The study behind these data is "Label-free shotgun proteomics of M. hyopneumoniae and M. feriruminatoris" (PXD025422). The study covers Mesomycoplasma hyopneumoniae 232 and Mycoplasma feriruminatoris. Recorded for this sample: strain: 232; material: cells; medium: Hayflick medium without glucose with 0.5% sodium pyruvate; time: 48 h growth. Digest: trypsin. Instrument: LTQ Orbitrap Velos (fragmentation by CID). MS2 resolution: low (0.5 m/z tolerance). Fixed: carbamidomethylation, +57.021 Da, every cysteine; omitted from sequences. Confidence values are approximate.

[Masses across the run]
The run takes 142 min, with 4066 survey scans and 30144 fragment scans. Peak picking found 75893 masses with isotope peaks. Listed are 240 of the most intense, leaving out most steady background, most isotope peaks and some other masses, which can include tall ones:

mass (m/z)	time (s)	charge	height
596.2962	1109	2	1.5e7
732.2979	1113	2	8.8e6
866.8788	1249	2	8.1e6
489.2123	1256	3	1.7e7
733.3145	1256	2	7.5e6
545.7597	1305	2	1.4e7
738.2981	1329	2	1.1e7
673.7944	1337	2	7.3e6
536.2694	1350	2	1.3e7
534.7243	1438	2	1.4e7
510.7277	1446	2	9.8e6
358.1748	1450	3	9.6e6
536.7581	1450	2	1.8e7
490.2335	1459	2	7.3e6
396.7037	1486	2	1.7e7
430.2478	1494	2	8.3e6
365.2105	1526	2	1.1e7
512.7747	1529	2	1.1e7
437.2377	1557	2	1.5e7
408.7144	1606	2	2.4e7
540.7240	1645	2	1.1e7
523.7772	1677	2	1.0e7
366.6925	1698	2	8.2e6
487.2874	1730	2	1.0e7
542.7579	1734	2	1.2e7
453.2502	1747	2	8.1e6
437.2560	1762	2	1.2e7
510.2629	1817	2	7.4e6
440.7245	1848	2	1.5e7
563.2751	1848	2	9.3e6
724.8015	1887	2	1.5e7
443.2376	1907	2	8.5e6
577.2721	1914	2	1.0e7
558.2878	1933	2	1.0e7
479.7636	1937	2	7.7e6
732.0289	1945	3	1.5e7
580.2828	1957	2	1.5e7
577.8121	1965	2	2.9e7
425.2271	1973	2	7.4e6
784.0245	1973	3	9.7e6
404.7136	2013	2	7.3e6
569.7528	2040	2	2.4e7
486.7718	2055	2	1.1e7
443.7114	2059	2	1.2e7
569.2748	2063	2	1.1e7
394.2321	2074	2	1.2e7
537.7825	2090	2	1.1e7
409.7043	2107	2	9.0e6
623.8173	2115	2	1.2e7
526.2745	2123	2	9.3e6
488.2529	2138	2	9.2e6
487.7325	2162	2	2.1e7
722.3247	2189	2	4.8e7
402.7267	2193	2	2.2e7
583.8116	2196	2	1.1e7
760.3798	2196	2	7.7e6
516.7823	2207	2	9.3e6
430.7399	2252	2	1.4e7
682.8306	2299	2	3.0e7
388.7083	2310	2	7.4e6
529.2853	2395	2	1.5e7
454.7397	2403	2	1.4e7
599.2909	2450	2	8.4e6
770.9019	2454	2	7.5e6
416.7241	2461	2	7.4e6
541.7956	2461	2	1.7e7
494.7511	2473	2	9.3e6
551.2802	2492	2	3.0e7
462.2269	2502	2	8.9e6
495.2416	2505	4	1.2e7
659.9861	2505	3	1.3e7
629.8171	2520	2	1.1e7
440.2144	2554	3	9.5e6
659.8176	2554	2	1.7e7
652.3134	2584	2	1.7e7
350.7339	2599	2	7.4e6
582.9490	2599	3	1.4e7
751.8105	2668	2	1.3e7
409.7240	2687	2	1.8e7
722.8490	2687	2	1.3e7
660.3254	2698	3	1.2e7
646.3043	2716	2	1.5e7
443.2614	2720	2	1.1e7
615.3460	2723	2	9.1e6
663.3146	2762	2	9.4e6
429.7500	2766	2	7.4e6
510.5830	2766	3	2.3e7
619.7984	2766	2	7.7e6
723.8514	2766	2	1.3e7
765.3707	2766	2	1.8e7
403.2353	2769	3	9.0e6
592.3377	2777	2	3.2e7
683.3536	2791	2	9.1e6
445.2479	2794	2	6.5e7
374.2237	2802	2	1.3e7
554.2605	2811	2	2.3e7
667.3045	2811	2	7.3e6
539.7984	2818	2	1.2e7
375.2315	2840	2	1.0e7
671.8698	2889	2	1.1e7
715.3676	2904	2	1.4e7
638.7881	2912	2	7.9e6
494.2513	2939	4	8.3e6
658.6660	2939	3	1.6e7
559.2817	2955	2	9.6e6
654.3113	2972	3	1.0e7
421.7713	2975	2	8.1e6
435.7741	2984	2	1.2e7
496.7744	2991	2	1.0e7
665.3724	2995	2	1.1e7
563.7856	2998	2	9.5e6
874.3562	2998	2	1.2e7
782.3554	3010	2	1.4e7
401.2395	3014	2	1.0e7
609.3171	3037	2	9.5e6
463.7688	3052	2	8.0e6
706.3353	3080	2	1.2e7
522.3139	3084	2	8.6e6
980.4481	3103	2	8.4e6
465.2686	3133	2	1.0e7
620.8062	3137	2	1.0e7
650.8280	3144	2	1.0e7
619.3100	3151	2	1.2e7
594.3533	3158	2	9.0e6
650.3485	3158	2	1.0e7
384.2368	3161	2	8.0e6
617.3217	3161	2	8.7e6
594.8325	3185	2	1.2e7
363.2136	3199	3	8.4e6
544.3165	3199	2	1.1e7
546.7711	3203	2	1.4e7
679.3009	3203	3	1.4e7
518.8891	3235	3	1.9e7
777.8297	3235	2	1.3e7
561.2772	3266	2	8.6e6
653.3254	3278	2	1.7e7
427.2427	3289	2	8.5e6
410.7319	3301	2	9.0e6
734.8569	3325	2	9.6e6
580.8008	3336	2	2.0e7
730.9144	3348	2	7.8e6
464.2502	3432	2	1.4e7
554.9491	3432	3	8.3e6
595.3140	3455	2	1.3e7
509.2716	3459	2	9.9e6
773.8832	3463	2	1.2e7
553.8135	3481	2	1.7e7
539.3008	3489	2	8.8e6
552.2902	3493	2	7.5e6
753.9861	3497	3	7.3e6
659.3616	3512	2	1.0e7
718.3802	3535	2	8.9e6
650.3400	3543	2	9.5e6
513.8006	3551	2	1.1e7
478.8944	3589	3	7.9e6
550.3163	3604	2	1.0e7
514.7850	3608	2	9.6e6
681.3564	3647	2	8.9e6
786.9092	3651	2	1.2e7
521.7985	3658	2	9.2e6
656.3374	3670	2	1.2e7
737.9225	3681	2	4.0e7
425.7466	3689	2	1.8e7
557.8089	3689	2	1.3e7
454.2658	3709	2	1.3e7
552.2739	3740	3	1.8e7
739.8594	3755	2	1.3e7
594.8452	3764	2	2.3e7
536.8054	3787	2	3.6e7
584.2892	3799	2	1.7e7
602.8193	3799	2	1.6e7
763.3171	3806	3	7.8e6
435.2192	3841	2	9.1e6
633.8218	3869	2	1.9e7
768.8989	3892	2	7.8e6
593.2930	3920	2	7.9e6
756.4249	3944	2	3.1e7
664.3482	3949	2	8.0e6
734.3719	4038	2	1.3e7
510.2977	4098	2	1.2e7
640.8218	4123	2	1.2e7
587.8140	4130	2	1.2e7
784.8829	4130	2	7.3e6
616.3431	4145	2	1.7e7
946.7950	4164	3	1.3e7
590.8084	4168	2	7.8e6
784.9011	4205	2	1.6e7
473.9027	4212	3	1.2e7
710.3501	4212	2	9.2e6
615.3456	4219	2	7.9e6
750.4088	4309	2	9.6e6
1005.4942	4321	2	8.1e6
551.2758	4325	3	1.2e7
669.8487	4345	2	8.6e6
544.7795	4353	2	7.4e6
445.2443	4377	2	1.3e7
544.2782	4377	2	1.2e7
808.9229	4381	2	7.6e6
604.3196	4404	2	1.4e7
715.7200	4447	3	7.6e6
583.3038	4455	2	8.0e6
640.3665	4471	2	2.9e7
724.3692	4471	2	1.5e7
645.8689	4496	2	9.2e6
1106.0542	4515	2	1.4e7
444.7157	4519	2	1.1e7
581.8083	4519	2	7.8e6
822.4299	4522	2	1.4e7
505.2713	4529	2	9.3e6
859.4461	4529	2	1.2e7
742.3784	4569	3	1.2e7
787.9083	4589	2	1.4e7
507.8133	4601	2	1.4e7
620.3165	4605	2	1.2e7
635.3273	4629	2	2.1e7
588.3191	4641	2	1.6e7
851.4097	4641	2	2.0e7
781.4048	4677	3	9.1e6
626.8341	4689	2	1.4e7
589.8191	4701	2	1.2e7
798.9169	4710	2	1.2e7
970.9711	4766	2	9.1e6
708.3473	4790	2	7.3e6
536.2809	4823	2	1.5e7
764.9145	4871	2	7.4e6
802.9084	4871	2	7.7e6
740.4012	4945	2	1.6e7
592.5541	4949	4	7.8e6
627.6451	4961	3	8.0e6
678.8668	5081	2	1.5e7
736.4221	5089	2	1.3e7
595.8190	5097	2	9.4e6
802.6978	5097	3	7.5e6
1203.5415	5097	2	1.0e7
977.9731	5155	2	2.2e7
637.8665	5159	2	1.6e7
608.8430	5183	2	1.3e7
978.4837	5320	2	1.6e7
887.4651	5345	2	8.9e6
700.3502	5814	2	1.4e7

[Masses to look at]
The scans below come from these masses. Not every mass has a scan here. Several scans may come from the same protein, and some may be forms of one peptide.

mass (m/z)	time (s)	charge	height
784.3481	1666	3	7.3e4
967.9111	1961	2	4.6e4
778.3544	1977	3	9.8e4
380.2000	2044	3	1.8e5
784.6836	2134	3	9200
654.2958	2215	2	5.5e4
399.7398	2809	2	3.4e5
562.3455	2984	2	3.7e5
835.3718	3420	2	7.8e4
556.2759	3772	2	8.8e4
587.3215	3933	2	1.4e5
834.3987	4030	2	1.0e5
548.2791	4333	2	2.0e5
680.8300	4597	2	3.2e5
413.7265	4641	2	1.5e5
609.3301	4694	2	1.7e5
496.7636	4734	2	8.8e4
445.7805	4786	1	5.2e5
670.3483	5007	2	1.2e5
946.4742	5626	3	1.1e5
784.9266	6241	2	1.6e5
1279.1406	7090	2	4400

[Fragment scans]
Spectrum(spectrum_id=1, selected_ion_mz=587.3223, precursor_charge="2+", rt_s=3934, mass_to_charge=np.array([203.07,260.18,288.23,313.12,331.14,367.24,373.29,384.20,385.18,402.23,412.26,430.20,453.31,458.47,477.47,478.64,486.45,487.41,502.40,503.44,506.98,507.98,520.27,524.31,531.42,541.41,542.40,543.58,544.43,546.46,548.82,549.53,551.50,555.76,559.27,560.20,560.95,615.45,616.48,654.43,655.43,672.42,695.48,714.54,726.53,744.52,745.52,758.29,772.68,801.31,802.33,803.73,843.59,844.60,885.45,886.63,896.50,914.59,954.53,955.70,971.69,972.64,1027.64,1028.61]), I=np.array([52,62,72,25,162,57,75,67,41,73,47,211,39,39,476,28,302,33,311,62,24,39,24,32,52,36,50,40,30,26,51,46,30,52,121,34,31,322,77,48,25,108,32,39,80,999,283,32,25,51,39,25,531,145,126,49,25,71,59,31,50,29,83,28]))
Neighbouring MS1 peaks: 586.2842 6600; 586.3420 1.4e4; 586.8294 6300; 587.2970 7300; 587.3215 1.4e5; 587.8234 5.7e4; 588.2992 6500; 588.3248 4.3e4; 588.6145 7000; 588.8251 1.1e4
Peak identities:
- b2, 203.07
- y2, 260.18
- b3-18, 313.12
- b3, 331.14
- y3, 373.29
- a4, 402.23
- b4-18, 412.26
- b4, 430.20
- y8-18^2, 477.47
- y8^2, 486.45
- y4, 502.40
- y4 iso1, 503.44
- b5, 559.27
- b5 iso1, 560.20
- y5, 615.45
- y5 iso1, 616.48
- b6-18, 654.43
- b6, 672.42
- y6-18, 726.53
- y6, 744.52
- y6 iso1, 745.52
- y7, 843.59
- y7 iso1, 844.60
- b8-18, 896.50
- b8, 914.59
- y8, 971.69
- y8 iso1, 972.64
- b9, 1027.64
- b9 iso1, 1028.61
Call: SDQVEIEIIK
Confidence in the match: near certain
Not ruled out: none in contention

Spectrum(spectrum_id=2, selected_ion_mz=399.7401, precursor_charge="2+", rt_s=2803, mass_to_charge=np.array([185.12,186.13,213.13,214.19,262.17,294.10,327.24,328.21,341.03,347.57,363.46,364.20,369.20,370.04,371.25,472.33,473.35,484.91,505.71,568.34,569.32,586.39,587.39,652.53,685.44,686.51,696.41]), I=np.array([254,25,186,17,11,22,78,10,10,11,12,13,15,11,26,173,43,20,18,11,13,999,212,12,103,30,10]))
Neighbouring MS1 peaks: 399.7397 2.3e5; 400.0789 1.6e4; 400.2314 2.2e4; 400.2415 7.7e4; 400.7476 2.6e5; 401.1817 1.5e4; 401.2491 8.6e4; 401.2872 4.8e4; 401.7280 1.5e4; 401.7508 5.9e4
Peak identities:
- a2, 185.12
- b2, 213.13
- y2, 262.17
- b3, 327.24
- y4, 472.33
- y4 iso1, 473.35
- y5, 586.39
- y5 iso1, 587.39
- y6, 685.44
- y6 iso1, 686.51
Call: IVNPLDK
Confidence in the match: near certain
Not ruled out: none in contention

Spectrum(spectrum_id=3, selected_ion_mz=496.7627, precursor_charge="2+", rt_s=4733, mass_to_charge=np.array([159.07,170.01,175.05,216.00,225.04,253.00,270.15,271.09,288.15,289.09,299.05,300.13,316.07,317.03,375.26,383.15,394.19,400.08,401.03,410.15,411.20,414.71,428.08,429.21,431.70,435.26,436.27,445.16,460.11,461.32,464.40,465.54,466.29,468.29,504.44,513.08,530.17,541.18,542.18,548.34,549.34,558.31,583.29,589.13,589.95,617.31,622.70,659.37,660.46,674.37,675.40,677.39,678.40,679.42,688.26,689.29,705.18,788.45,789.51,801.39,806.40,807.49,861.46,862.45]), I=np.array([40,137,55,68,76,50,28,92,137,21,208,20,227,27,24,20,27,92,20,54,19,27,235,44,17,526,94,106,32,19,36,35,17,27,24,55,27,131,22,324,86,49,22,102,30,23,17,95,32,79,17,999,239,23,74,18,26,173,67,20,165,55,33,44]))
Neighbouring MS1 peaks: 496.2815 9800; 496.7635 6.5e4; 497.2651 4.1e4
Peak identities:
- y1, 175.05
- y2-18, 270.15
- y2-17, 271.09
- y2 or a2, 288.15
- b2-17, 299.05
- b2, 316.07
- b3-17, 428.08
- b3-17 iso1, 429.21
- y3, 435.26
- y3 iso1, 436.27
- b3, 445.16
- y4, 548.34
- y4 iso1, 549.34
- b4, 558.31
- y5-18, 659.37
- y5-18 iso1, 660.46
- y5, 677.39
- y5 iso1, 678.40
- y6-18, 788.45
- y6-18 iso1, 789.51
- y6, 806.40
- y6 iso1, 807.49
Call: WEEIFIR
Confidence in the match: near certain
Not ruled out: none in contention

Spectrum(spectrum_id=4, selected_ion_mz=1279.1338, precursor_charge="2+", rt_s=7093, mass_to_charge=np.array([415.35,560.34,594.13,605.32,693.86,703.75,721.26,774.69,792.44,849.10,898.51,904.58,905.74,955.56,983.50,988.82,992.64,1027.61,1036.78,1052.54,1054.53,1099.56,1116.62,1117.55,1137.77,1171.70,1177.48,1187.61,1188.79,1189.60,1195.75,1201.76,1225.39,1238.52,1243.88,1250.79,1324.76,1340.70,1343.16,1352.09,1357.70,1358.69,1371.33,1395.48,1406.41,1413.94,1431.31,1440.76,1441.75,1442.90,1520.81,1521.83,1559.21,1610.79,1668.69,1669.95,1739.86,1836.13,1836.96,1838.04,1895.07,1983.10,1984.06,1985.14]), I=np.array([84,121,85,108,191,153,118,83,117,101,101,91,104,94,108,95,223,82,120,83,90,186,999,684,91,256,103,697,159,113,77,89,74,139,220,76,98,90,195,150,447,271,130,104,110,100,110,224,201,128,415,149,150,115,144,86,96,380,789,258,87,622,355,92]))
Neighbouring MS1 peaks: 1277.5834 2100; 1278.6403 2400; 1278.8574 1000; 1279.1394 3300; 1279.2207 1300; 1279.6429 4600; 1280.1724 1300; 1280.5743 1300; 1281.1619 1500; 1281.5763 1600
Peak identities:
- b6, 721.26
- y7, 792.44
- y18^2, 992.64
- b9, 1036.78
- y10-18, 1099.56
- a10, 1171.70
- y13-18, 1340.70
- b13, 1440.76
- b13 iso1, 1441.75
- y15, 1668.69
- y16, 1739.86
- y17, 1836.96
- y17 iso1, 1838.04
- b17, 1895.07
Call: FDLVVFPAFYGIAPDIQ[+0.9840]GENSEK
Confidence in the match: likely
Not ruled out: FDLVVFPAFYGIAPDIQGEN[+0.9840]SEK (long shot)
Same sequence; the site is what is uncertain.

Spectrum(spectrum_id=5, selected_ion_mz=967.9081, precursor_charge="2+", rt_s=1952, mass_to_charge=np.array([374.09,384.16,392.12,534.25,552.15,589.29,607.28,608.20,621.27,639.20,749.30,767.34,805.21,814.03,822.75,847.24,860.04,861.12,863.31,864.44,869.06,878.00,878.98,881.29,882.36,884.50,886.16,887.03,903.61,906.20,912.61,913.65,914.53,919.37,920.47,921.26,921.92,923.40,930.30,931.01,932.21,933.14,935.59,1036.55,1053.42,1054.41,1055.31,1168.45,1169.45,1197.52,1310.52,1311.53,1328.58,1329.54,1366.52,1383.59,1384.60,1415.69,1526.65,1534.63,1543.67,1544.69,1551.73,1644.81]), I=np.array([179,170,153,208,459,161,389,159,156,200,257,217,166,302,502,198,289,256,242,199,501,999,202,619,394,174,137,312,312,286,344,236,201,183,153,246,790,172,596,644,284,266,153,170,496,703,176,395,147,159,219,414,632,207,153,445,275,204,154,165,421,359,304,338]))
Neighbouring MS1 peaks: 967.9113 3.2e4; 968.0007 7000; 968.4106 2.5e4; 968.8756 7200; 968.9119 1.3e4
Peak identities:
- y4-18, 374.09
- b4, 384.16
- y4, 392.12
- b6-18, 534.25
- b6, 552.15
- y6-18, 589.29
- y6, 607.28
- y6 iso1, 608.20
- b7-18, 621.27
- b7, 639.20
- b9-18, 749.30
- b9, 767.34
- b10-18, 863.31
- b10, 881.29
- b12, 1053.42
- y11, 1054.41
- y11 iso1, 1055.31
- y12, 1168.45
- y12 iso1, 1169.45
- b14, 1197.52
- b15-18, 1310.52
- b15-17, 1311.53
- b15, 1328.58
- b15 iso1, 1329.54
- y15-17, 1366.52
- y15, 1383.59
- y15 iso1, 1384.60
- b16, 1415.69
- b17-17, 1526.65
- y17-17, 1534.63
- b17, 1543.67
- b17 iso1, 1544.69
- y17, 1551.73
- b18, 1644.81
Call: APNTPASGANGDGSMSQTQSG
Confidence in the match: near certain
Not ruled out: none in contention

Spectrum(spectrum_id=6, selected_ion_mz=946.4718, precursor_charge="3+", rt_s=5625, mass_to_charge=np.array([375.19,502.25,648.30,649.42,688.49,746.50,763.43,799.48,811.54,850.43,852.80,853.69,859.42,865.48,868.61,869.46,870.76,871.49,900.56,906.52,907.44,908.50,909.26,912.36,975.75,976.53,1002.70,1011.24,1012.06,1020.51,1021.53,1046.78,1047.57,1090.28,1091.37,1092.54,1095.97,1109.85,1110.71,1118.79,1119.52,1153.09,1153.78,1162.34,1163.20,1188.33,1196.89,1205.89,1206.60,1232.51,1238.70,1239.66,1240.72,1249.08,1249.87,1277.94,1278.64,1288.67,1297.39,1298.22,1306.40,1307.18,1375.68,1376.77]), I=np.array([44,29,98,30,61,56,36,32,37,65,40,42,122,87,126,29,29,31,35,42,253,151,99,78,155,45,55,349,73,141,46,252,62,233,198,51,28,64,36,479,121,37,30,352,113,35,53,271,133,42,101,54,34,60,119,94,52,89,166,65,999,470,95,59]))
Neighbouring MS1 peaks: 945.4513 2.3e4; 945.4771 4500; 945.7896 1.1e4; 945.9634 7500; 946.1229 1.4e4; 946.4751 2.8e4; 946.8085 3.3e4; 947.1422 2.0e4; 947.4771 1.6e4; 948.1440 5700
Peak identities:
- y3, 375.19
- y6, 648.30
- y6 iso1, 649.42
- y13^2, 688.49
- y7, 763.43
- b10-18, 799.48
- y15^2, 811.54
- y8, 850.43
- y16-18^2, 859.42
- y16^2, 868.61
- b19-18^2, 900.56
- y9, 907.44
- y9 iso1, 908.50
- y18^2, 975.75
- y19^2, 1011.24
- y10, 1020.51
- y10 iso1, 1021.53
- y20^2, 1046.78
- y21^2, 1090.28
- y22^2, 1118.79
- y23-18^2, 1153.09
- y23^2, 1162.34
- y24^2, 1205.89
- y12, 1238.70
- y12 iso1, 1239.66
- y25^2, 1249.08
- y26^2, 1277.94
- y27^2, 1306.40
- y13, 1375.68
- y13 iso1, 1376.77
Call: LIGGSSSGSAATINFVHFAIGSDTGDSIR
Confidence in the match: near certain
Not ruled out: none in contention

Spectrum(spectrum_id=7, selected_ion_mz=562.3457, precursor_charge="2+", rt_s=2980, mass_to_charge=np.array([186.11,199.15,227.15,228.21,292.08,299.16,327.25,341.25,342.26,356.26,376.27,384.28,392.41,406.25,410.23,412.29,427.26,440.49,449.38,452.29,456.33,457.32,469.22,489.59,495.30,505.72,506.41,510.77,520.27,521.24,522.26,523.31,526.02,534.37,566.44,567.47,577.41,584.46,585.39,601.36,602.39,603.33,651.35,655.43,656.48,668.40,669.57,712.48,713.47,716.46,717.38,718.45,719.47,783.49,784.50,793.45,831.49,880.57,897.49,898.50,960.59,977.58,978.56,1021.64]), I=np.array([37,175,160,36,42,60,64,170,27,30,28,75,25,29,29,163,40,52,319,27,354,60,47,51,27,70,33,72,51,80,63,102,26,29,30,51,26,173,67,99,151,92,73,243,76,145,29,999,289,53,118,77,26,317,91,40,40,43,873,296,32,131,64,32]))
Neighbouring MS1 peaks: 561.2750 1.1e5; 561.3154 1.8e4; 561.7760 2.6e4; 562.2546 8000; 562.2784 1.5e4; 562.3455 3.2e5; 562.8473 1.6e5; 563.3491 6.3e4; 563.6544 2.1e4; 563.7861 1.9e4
Peak identities:
- a2, 199.15
- b2, 227.15
- b3, 341.25
- a4, 384.28
- b4, 412.29
- y9^2, 449.38
- b5-17, 452.29
- y4, 456.33
- y4 iso1, 457.32
- b5, 469.22
- b6-17, 523.31
- y5, 584.46
- y5 iso1, 585.39
- b7-17, 651.35
- y6, 655.43
- y6 iso1, 656.48
- b7, 668.40
- b7 iso1, 669.57
- y7, 712.48
- y7 iso1, 713.47
- y8, 783.49
- y8 iso1, 784.50
- y9-17, 880.57
- y9, 897.49
- y9 iso1, 898.50
- b10-17, 960.59
- b10, 977.58
- b10 iso1, 978.56
Call: LINAGAQPLVK
Confidence in the match: near certain
Not ruled out: none in contention

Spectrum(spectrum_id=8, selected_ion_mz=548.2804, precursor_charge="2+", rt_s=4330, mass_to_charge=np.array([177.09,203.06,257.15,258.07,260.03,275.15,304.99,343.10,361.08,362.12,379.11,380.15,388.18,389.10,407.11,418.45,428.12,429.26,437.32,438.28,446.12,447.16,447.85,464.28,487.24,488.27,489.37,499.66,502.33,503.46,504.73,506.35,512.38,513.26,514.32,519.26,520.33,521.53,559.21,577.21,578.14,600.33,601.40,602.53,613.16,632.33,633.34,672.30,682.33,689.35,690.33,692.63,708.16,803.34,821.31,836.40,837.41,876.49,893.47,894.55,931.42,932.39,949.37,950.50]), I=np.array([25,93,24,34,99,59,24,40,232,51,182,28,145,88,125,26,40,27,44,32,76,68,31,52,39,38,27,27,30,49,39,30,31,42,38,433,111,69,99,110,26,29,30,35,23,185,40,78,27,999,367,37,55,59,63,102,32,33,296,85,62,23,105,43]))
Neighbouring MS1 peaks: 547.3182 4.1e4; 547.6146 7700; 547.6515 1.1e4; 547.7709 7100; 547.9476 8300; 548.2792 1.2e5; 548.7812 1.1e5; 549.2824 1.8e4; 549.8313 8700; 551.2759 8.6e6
Peak identities:
- b2, 203.06
- y2-18, 257.15
- y2-17, 258.07
- b3, 260.03
- y2, 275.15
- a4, 379.11
- y3, 388.18
- b4, 407.11
- b5-18, 446.12
- y9^2, 504.73
- y4, 519.26
- y4 iso1, 520.33
- b6-18, 559.21
- b6, 577.21
- b6 iso1, 578.14
- y5, 632.33
- y5 iso1, 633.34
- y6-17, 672.30
- y6, 689.35
- y6 iso1, 690.33
- b7, 708.16
- b8-18, 803.34
- b8, 821.31
- y7, 836.40
- y7 iso1, 837.41
- y8-17, 876.49
- y8, 893.47
- y8 iso1, 894.55
- b9-18, 931.42
- b9, 949.37
- b9 iso1, 950.50
Call: SDGFGLMLQK
Confidence in the match: near certain
Not ruled out: none in contention

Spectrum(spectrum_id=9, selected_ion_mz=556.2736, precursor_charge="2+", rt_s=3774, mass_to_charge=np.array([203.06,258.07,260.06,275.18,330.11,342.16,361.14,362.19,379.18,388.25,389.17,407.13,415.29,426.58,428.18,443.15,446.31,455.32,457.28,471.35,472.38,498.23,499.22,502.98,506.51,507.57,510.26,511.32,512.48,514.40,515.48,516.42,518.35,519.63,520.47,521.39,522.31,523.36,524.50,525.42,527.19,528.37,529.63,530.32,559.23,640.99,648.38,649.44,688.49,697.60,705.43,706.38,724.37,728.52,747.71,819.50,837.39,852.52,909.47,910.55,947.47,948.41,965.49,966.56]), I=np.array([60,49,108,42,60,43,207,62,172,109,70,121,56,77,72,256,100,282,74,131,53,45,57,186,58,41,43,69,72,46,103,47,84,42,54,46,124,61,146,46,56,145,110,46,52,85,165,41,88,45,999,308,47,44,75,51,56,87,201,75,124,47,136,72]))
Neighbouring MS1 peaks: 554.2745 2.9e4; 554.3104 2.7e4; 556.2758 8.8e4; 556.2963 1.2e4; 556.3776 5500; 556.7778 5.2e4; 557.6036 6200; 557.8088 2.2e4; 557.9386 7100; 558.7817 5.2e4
Relative to scan 8, the neutral mass is about 15.99 Da heavier. Recurring here: scan 8's b2, b3, b4, y2 and y3. Shifted by that mass: that scan's b7 to 724.37, b8 to 837.39, b9 to 965.49, y5 to 648.38, y6 to 705.43.
Peak identities:
- b2, 203.06
- y2-17, 258.07
- b3, 260.06
- y2, 275.18
- a4, 379.18
- y3, 388.25
- b4, 407.13
- y8^2, 455.32
- y4-17, 518.35
- b6-18, 559.23
- y5, 648.38
- y5 iso1, 649.44
- y6, 705.43
- y6 iso1, 706.38
- b7, 724.37
- b8, 837.39
- y7, 852.52
- y8, 909.47
- y8 iso1, 910.55
- b9-18, 947.47
- b9, 965.49
- b9 iso1, 966.56
Call: SDGFGLM[+15.9949]LQK
Confidence in the match: very likely
Not ruled out: none in contention

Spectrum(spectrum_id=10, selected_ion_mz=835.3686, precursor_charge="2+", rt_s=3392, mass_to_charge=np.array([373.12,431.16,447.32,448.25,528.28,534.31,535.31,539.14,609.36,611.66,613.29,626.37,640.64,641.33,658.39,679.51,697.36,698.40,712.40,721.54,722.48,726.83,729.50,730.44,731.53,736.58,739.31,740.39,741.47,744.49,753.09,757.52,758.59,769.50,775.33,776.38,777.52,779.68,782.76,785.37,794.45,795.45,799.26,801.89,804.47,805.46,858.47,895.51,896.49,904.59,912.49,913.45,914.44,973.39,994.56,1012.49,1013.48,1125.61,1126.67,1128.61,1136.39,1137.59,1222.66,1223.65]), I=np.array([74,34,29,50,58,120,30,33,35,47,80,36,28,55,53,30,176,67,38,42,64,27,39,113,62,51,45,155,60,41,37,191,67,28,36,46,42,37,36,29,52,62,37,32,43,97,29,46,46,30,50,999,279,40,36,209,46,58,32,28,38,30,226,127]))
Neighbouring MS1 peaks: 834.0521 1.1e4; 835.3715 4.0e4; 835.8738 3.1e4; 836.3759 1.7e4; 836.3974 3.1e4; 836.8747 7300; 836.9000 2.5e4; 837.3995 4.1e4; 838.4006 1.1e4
Peak identities: -
Call: no reliable match

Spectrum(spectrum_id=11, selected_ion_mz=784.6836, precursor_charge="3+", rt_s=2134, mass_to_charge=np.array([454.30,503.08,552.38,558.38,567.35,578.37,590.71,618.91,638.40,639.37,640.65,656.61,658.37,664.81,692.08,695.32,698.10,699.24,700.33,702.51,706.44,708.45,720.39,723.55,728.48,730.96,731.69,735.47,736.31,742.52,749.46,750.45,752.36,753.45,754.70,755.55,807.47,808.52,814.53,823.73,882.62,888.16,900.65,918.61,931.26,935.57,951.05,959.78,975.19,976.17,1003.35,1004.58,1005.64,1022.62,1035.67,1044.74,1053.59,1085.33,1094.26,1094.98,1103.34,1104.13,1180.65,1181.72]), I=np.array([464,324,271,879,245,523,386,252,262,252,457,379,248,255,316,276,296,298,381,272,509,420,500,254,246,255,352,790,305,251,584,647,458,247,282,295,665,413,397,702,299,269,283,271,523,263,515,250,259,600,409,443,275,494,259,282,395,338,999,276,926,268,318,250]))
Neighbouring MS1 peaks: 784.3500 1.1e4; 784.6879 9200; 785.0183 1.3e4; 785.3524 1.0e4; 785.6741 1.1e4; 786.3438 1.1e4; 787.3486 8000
Peak identities:
- b6, 552.38
- y6, 578.37
- y7, 706.44
- y15^2, 735.47
- y8, 807.47
- y8 iso1, 808.52
- b18^2, 823.73
- b10, 882.62
- y19^2, 900.65
- b20^2, 931.26
- y9, 935.57
- b21^2, 959.78
- b22^2, 1003.35
- y10, 1022.62
- b23-18^2, 1044.74
- b23^2, 1053.59
- b24^2, 1103.34
Call: APNTPASGAN[+0.9840]GDGSMSQTQSGSTVK with an M+1 precursor
Confidence in the match: toss-up
Not ruled out: APN[+0.9840]TPASGAN[+0.9840]GDGSMSQTQSGSTVK (long shot)
The 1 Da shift has two readings: isotope or deamidation.

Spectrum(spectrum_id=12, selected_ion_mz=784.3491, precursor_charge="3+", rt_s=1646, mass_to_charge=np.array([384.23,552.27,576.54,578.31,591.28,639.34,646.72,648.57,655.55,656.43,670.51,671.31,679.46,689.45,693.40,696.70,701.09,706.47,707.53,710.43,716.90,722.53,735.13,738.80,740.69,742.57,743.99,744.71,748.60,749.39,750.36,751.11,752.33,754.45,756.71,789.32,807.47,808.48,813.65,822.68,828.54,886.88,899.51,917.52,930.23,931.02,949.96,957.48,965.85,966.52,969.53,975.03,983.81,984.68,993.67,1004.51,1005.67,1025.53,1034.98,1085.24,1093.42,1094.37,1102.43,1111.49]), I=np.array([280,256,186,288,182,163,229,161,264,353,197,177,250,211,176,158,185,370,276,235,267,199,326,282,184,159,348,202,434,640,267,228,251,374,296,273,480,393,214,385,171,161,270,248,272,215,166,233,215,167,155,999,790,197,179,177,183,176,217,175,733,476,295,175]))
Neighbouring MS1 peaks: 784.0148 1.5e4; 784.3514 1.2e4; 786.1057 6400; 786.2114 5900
Compared with scan 5, this peptide measures about 416.22 Da heavier. The peaks in common include scan 5's b4, b6 and b7.
Peak identities:
- b4, 384.23
- b6, 552.27
- y6, 578.31
- b7, 639.34
- b15-18^2, 656.43
- y7, 706.47
- y15^2, 735.13
- b9-18, 749.39
- b9-18 iso1, 750.36
- y8, 807.47
- y17^2, 828.54
- y9-18, 917.52
- y10-18, 1004.51
- y22^2, 1034.98
- b13, 1111.49
Call: APNTPASGAN[+0.9840]GDGSMSQTQSGSTVK
Confidence in the match: toss-up
Not ruled out: APNTPASGANGDGSMSQTQSGSTVK with an M+1 precursor (long shot)

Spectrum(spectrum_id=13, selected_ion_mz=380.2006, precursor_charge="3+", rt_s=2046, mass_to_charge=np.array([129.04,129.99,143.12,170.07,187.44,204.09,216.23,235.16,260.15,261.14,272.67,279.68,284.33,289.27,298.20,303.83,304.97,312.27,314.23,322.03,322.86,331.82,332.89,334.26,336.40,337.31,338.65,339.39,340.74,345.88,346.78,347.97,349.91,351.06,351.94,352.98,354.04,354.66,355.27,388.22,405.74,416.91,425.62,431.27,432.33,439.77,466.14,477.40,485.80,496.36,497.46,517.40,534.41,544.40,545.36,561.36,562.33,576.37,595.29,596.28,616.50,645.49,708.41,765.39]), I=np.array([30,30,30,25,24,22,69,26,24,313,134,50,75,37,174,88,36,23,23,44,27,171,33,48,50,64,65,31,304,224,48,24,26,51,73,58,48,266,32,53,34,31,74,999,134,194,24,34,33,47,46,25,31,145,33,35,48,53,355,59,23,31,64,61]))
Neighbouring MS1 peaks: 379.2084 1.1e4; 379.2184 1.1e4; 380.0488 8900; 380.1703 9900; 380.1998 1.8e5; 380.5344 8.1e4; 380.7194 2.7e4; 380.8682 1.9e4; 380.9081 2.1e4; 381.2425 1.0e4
Peak identities:
- y2, 204.09
- y5^2, 216.23
- y3, 261.14
- y6^2, 272.67
- b5^2, 298.20
- y7^2, 337.31
- b6-18^2, 345.88
- b6^2, 354.66
- y5, 431.27
- y5 iso1, 432.33
- b8^2, 439.77
- y6, 544.40
- y6 iso1, 545.36
- b5, 595.29
- b5 iso1, 596.28
- b6, 708.41
- b7, 765.39
Call: VHNDELGLGGK
Confidence in the match: near certain
Not ruled out: none in contention

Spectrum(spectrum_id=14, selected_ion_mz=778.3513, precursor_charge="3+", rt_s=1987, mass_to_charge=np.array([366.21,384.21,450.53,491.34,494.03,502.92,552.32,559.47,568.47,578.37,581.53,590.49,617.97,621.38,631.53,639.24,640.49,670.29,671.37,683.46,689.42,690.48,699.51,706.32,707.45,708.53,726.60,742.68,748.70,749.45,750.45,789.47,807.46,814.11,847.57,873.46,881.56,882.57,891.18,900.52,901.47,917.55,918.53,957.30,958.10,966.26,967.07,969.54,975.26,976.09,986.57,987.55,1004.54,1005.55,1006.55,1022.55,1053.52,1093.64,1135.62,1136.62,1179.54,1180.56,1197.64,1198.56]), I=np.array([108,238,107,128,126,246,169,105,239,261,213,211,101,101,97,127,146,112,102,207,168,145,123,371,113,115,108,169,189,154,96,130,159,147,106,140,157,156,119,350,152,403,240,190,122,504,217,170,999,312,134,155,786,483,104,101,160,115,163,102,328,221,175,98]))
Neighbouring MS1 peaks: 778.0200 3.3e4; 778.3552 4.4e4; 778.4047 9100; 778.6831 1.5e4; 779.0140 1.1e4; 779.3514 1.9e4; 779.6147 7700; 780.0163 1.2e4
Peak identities: -
Call: no reliable match

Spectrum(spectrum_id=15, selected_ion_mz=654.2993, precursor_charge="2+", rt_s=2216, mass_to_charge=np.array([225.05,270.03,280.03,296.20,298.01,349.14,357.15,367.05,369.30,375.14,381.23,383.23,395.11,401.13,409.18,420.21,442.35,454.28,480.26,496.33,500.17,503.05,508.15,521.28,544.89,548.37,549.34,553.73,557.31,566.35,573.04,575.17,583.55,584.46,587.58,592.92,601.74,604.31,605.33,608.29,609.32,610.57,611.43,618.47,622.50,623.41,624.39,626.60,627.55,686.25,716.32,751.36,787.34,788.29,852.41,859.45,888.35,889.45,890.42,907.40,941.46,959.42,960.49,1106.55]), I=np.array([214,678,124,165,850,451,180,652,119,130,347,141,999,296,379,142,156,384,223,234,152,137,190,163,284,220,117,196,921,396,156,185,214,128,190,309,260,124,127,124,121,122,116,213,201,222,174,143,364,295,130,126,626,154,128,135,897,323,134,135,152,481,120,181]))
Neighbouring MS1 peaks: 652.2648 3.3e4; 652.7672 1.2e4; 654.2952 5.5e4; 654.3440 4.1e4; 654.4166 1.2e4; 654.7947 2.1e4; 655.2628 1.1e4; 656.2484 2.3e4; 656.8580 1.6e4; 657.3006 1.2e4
Peak identities:
- b3, 349.14
- y4, 401.13
- b4, 420.21
- y10^2, 480.26
- y5, 500.17
- b5, 521.28
- y11^2, 553.73
- y6, 557.31
- b11^2, 566.35
- b12^2 or y12-18^2, 601.74
- b6-18, 604.31
- b6-17, 605.33
- y7, 686.25
- b7, 751.36
- y8, 787.34
- y8 iso1, 788.29
- y9, 888.35
- y9 iso1, 889.45
- b9, 907.40
- y10, 959.42
- y10 iso1, 960.49
- y11, 1106.55
Call: SNFATTEGVSHAS
Confidence in the match: near certain
Not ruled out: none in contention

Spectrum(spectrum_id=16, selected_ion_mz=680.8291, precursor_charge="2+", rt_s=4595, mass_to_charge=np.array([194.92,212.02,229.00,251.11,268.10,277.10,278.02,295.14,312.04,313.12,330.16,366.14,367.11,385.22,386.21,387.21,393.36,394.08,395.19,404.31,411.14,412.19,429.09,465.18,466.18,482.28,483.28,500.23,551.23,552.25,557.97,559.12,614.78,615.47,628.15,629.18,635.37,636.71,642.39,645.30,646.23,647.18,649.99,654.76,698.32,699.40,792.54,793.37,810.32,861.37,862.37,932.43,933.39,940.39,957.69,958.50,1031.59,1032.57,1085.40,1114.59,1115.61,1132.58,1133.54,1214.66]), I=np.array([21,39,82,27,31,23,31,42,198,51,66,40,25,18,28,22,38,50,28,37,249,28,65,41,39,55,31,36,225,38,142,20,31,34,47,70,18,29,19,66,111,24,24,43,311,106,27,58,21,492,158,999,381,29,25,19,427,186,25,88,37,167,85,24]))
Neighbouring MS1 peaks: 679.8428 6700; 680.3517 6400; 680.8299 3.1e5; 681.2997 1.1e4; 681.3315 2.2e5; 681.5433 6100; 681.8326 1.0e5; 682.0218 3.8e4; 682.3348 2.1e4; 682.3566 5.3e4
Peak identities:
- b2-17, 212.02
- b2, 229.00
- b3-18, 312.04
- b3, 330.16
- y3-18, 386.21
- y3, 404.31
- b4-18, 411.14
- b4, 429.09
- b5-18, 482.28
- b5, 500.23
- y4, 551.23
- y4 iso1, 552.25
- y9-18^2, 557.97
- b6-18, 645.30
- b6-17, 646.23
- b6-17 iso1, 647.18
- y5, 698.32
- y5 iso1, 699.40
- b7-17, 793.37
- b7, 810.32
- y6, 861.37
- y6 iso1, 862.37
- y7, 932.43
- y7 iso1, 933.39
- b8-17, 940.39
- y8, 1031.59
- y8 iso1, 1032.57
- b9, 1085.40
- y9-18, 1114.59
- y9, 1132.58
- y9 iso1, 1133.54
- b10, 1214.66
Call: NNTVAYFFQEK
Confidence in the match: near certain
Not ruled out: none in contention

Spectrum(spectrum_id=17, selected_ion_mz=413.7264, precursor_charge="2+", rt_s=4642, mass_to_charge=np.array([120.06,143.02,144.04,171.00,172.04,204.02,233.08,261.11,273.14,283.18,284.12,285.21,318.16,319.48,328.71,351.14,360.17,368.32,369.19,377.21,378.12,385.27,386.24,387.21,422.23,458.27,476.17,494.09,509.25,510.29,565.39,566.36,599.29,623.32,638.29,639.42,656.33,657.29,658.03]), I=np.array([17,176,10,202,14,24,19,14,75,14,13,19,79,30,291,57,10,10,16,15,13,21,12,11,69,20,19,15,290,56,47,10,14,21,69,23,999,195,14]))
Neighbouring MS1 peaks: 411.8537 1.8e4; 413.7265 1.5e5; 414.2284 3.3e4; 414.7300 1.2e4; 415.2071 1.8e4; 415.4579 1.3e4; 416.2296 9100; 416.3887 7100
Peak identities:
- a2, 143.02
- b2, 171.00
- y2, 204.02
- b3, 318.16
- y6^2, 328.71
- y3, 351.14
- y7^2, 385.27
- y4, 422.23
- y5, 509.25
- y5 iso1, 510.29
- b6, 623.32
- y6-18, 638.29
- y6-18 iso1, 639.42
- y6, 656.33
- y6 iso1, 657.29
Call: GLFSAFGK
Confidence in the match: near certain
Not ruled out: none in contention

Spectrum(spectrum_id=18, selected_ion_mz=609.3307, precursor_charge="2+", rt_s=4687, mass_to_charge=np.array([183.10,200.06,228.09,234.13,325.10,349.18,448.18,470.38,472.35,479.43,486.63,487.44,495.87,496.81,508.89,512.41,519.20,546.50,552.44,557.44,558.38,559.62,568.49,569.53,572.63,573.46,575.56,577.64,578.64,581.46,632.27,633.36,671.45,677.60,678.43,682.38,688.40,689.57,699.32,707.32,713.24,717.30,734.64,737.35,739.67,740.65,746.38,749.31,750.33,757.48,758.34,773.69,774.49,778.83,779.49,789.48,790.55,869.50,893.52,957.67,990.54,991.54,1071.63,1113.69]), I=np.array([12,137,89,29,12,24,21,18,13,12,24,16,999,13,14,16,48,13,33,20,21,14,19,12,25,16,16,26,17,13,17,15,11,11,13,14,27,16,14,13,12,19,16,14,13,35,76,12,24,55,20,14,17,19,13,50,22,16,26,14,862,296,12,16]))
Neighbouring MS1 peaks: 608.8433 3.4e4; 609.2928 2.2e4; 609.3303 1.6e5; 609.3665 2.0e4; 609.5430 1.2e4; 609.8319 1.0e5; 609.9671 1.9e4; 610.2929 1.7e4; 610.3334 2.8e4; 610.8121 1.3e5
Peak identities:
- a2, 200.06
- b2, 228.09
- y2, 234.13
- y3, 349.18
- y4, 448.18
- y9^2, 495.87
- y5, 519.20
- y10^2, 552.44
- a5, 558.38
- y7, 746.38
- y8, 893.52
- y9, 990.54
- y9 iso1, 991.54
Call: NLPFNLAVDSK
Confidence in the match: near certain
Not ruled out: none in contention

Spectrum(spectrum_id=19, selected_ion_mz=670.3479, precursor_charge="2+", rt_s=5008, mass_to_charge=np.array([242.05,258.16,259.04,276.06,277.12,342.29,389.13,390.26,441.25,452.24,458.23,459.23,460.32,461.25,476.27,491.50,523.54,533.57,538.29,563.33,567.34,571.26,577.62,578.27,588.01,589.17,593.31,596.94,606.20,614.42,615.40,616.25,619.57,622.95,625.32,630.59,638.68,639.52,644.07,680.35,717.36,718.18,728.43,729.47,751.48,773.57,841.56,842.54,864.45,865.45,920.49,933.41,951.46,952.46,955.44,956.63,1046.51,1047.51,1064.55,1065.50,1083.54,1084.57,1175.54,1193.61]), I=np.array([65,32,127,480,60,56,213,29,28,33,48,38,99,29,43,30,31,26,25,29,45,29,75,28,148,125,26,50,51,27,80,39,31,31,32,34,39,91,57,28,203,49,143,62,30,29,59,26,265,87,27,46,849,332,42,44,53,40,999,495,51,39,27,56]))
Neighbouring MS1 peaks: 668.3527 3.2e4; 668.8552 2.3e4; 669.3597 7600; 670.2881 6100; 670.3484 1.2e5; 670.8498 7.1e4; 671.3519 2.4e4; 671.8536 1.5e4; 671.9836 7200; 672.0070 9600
Peak identities:
- b2-17 or y2-17, 259.04
- y2 or b2, 276.06
- y3 or b3, 389.13
- b4-18, 458.23
- y4, 460.32
- y4 iso1, 461.25
- b4, 476.27
- y5-18, 571.26
- y10-18^2, 588.01
- y10^2, 596.94
- b5-17, 606.20
- y6, 717.36
- y6 iso1, 718.18
- b6, 751.48
- y7, 864.45
- y7 iso1, 865.45
- y8, 951.46
- y8 iso1, 952.46
- y9, 1064.55
- y9 iso1, 1065.50
- b10, 1193.61
Call: FQLSFQEALEK
Confidence in the match: near certain
Not ruled out: none in contention

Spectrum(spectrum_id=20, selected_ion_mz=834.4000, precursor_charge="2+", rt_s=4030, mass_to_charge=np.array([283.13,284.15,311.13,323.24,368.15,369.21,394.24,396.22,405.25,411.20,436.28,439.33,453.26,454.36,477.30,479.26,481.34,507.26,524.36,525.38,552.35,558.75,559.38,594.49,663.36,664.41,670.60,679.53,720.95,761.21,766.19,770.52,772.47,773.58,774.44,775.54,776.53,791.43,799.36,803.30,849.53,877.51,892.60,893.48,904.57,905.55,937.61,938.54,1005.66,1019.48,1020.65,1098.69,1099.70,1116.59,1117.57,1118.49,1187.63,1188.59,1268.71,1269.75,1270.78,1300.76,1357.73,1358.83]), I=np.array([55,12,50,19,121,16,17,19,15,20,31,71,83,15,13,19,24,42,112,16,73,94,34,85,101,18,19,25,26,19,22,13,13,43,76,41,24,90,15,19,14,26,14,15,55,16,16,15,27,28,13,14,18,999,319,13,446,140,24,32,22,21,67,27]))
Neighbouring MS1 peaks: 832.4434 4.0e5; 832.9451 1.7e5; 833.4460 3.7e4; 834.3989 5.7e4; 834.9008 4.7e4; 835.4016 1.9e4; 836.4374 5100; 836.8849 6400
Peak identities:
- a2, 283.13
- b2, 311.13
- b3, 368.15
- b3 iso1, 369.21
- a4, 453.26
- y4, 477.30
- b4, 481.34
- a5, 524.36
- b5, 552.35
- y10^2, 558.75
- y11^2, 594.49
- y6, 663.36
- y6 iso1, 664.41
- y13^2, 679.53
- y7-17, 774.44
- y7-17 iso1, 775.54
- y7, 791.43
- b8, 877.51
- y8, 904.57
- y8 iso1, 905.55
- b9, 1005.66
- y9, 1019.48
- y9 iso1, 1020.65
- y10, 1116.59
- y10 iso1, 1117.57
- y11, 1187.63
- y11 iso1, 1188.59
- y12, 1300.76
- y13, 1357.73
- y13 iso1, 1358.83
Call: FYGIAPDIQGENSEK
Confidence in the match: near certain
Not ruled out: none in contention

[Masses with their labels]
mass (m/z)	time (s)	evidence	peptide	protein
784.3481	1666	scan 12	APNTPASGAN[+0.9840]GDGSMSQTQSGSTVK (uncertain)	Protease 1 (P15636) of Achromobacter lyticus, a contaminant, if the peptide is right
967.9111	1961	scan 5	APNTPASGANGDGSMSQTQSG	Protease 1 (P15636) of Achromobacter lyticus, a contaminant
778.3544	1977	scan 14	no label	-
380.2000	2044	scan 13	VHNDELGLGGK	gatA
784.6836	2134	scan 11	APNTPASGAN[+0.9840]GDGSMSQTQSGSTVK with an M+1 precursor (only a guess)	Protease 1 (P15636) of Achromobacter lyticus, a contaminant, if the peptide is right
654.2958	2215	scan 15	SNFATTEGVSHAS	gatA
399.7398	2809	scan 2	IVNPLDK	gatA
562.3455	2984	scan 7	LINAGAQPLVK	gatA
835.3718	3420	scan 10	no label	-
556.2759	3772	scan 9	SDGFGLM[+15.9949]LQK	gatA
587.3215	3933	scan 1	SDQVEIEIIK	gatA
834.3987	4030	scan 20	FYGIAPDIQGENSEK	gatA
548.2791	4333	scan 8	SDGFGLMLQK	gatA
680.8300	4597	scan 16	NNTVAYFFQEK	gatA
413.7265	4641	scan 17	GLFSAFGK	gatA
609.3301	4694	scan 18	NLPFNLAVDSK	gatA
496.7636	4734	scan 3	WEEIFIR	gatA
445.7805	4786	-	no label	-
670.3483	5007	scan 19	FQLSFQEALEK	gatA
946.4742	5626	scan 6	LIGGSSSGSAATINFVHFAIGSDTGDSIR	gatA
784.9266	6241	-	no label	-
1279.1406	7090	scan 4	FDLVVFPAFYGIAPDIQ[+0.9840]GENSEK (site uncertain)	gatA

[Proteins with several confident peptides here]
- Scans 1, 2, 3, 4, 6, 7, 8, 9, 13, 15, 16, 17, 18, 19 and 20: 14 peptides of Glutamyl-tRNA amidotransferase subunit A (gatA, Q602C1, Mesomycoplasma hyopneumoniae). These scans cover residues 4-14, 20-30, 46-58, 77-113, 116-144, 246-255, 297-303, 306-315, 354-376 and 405-415 of its 439 residues.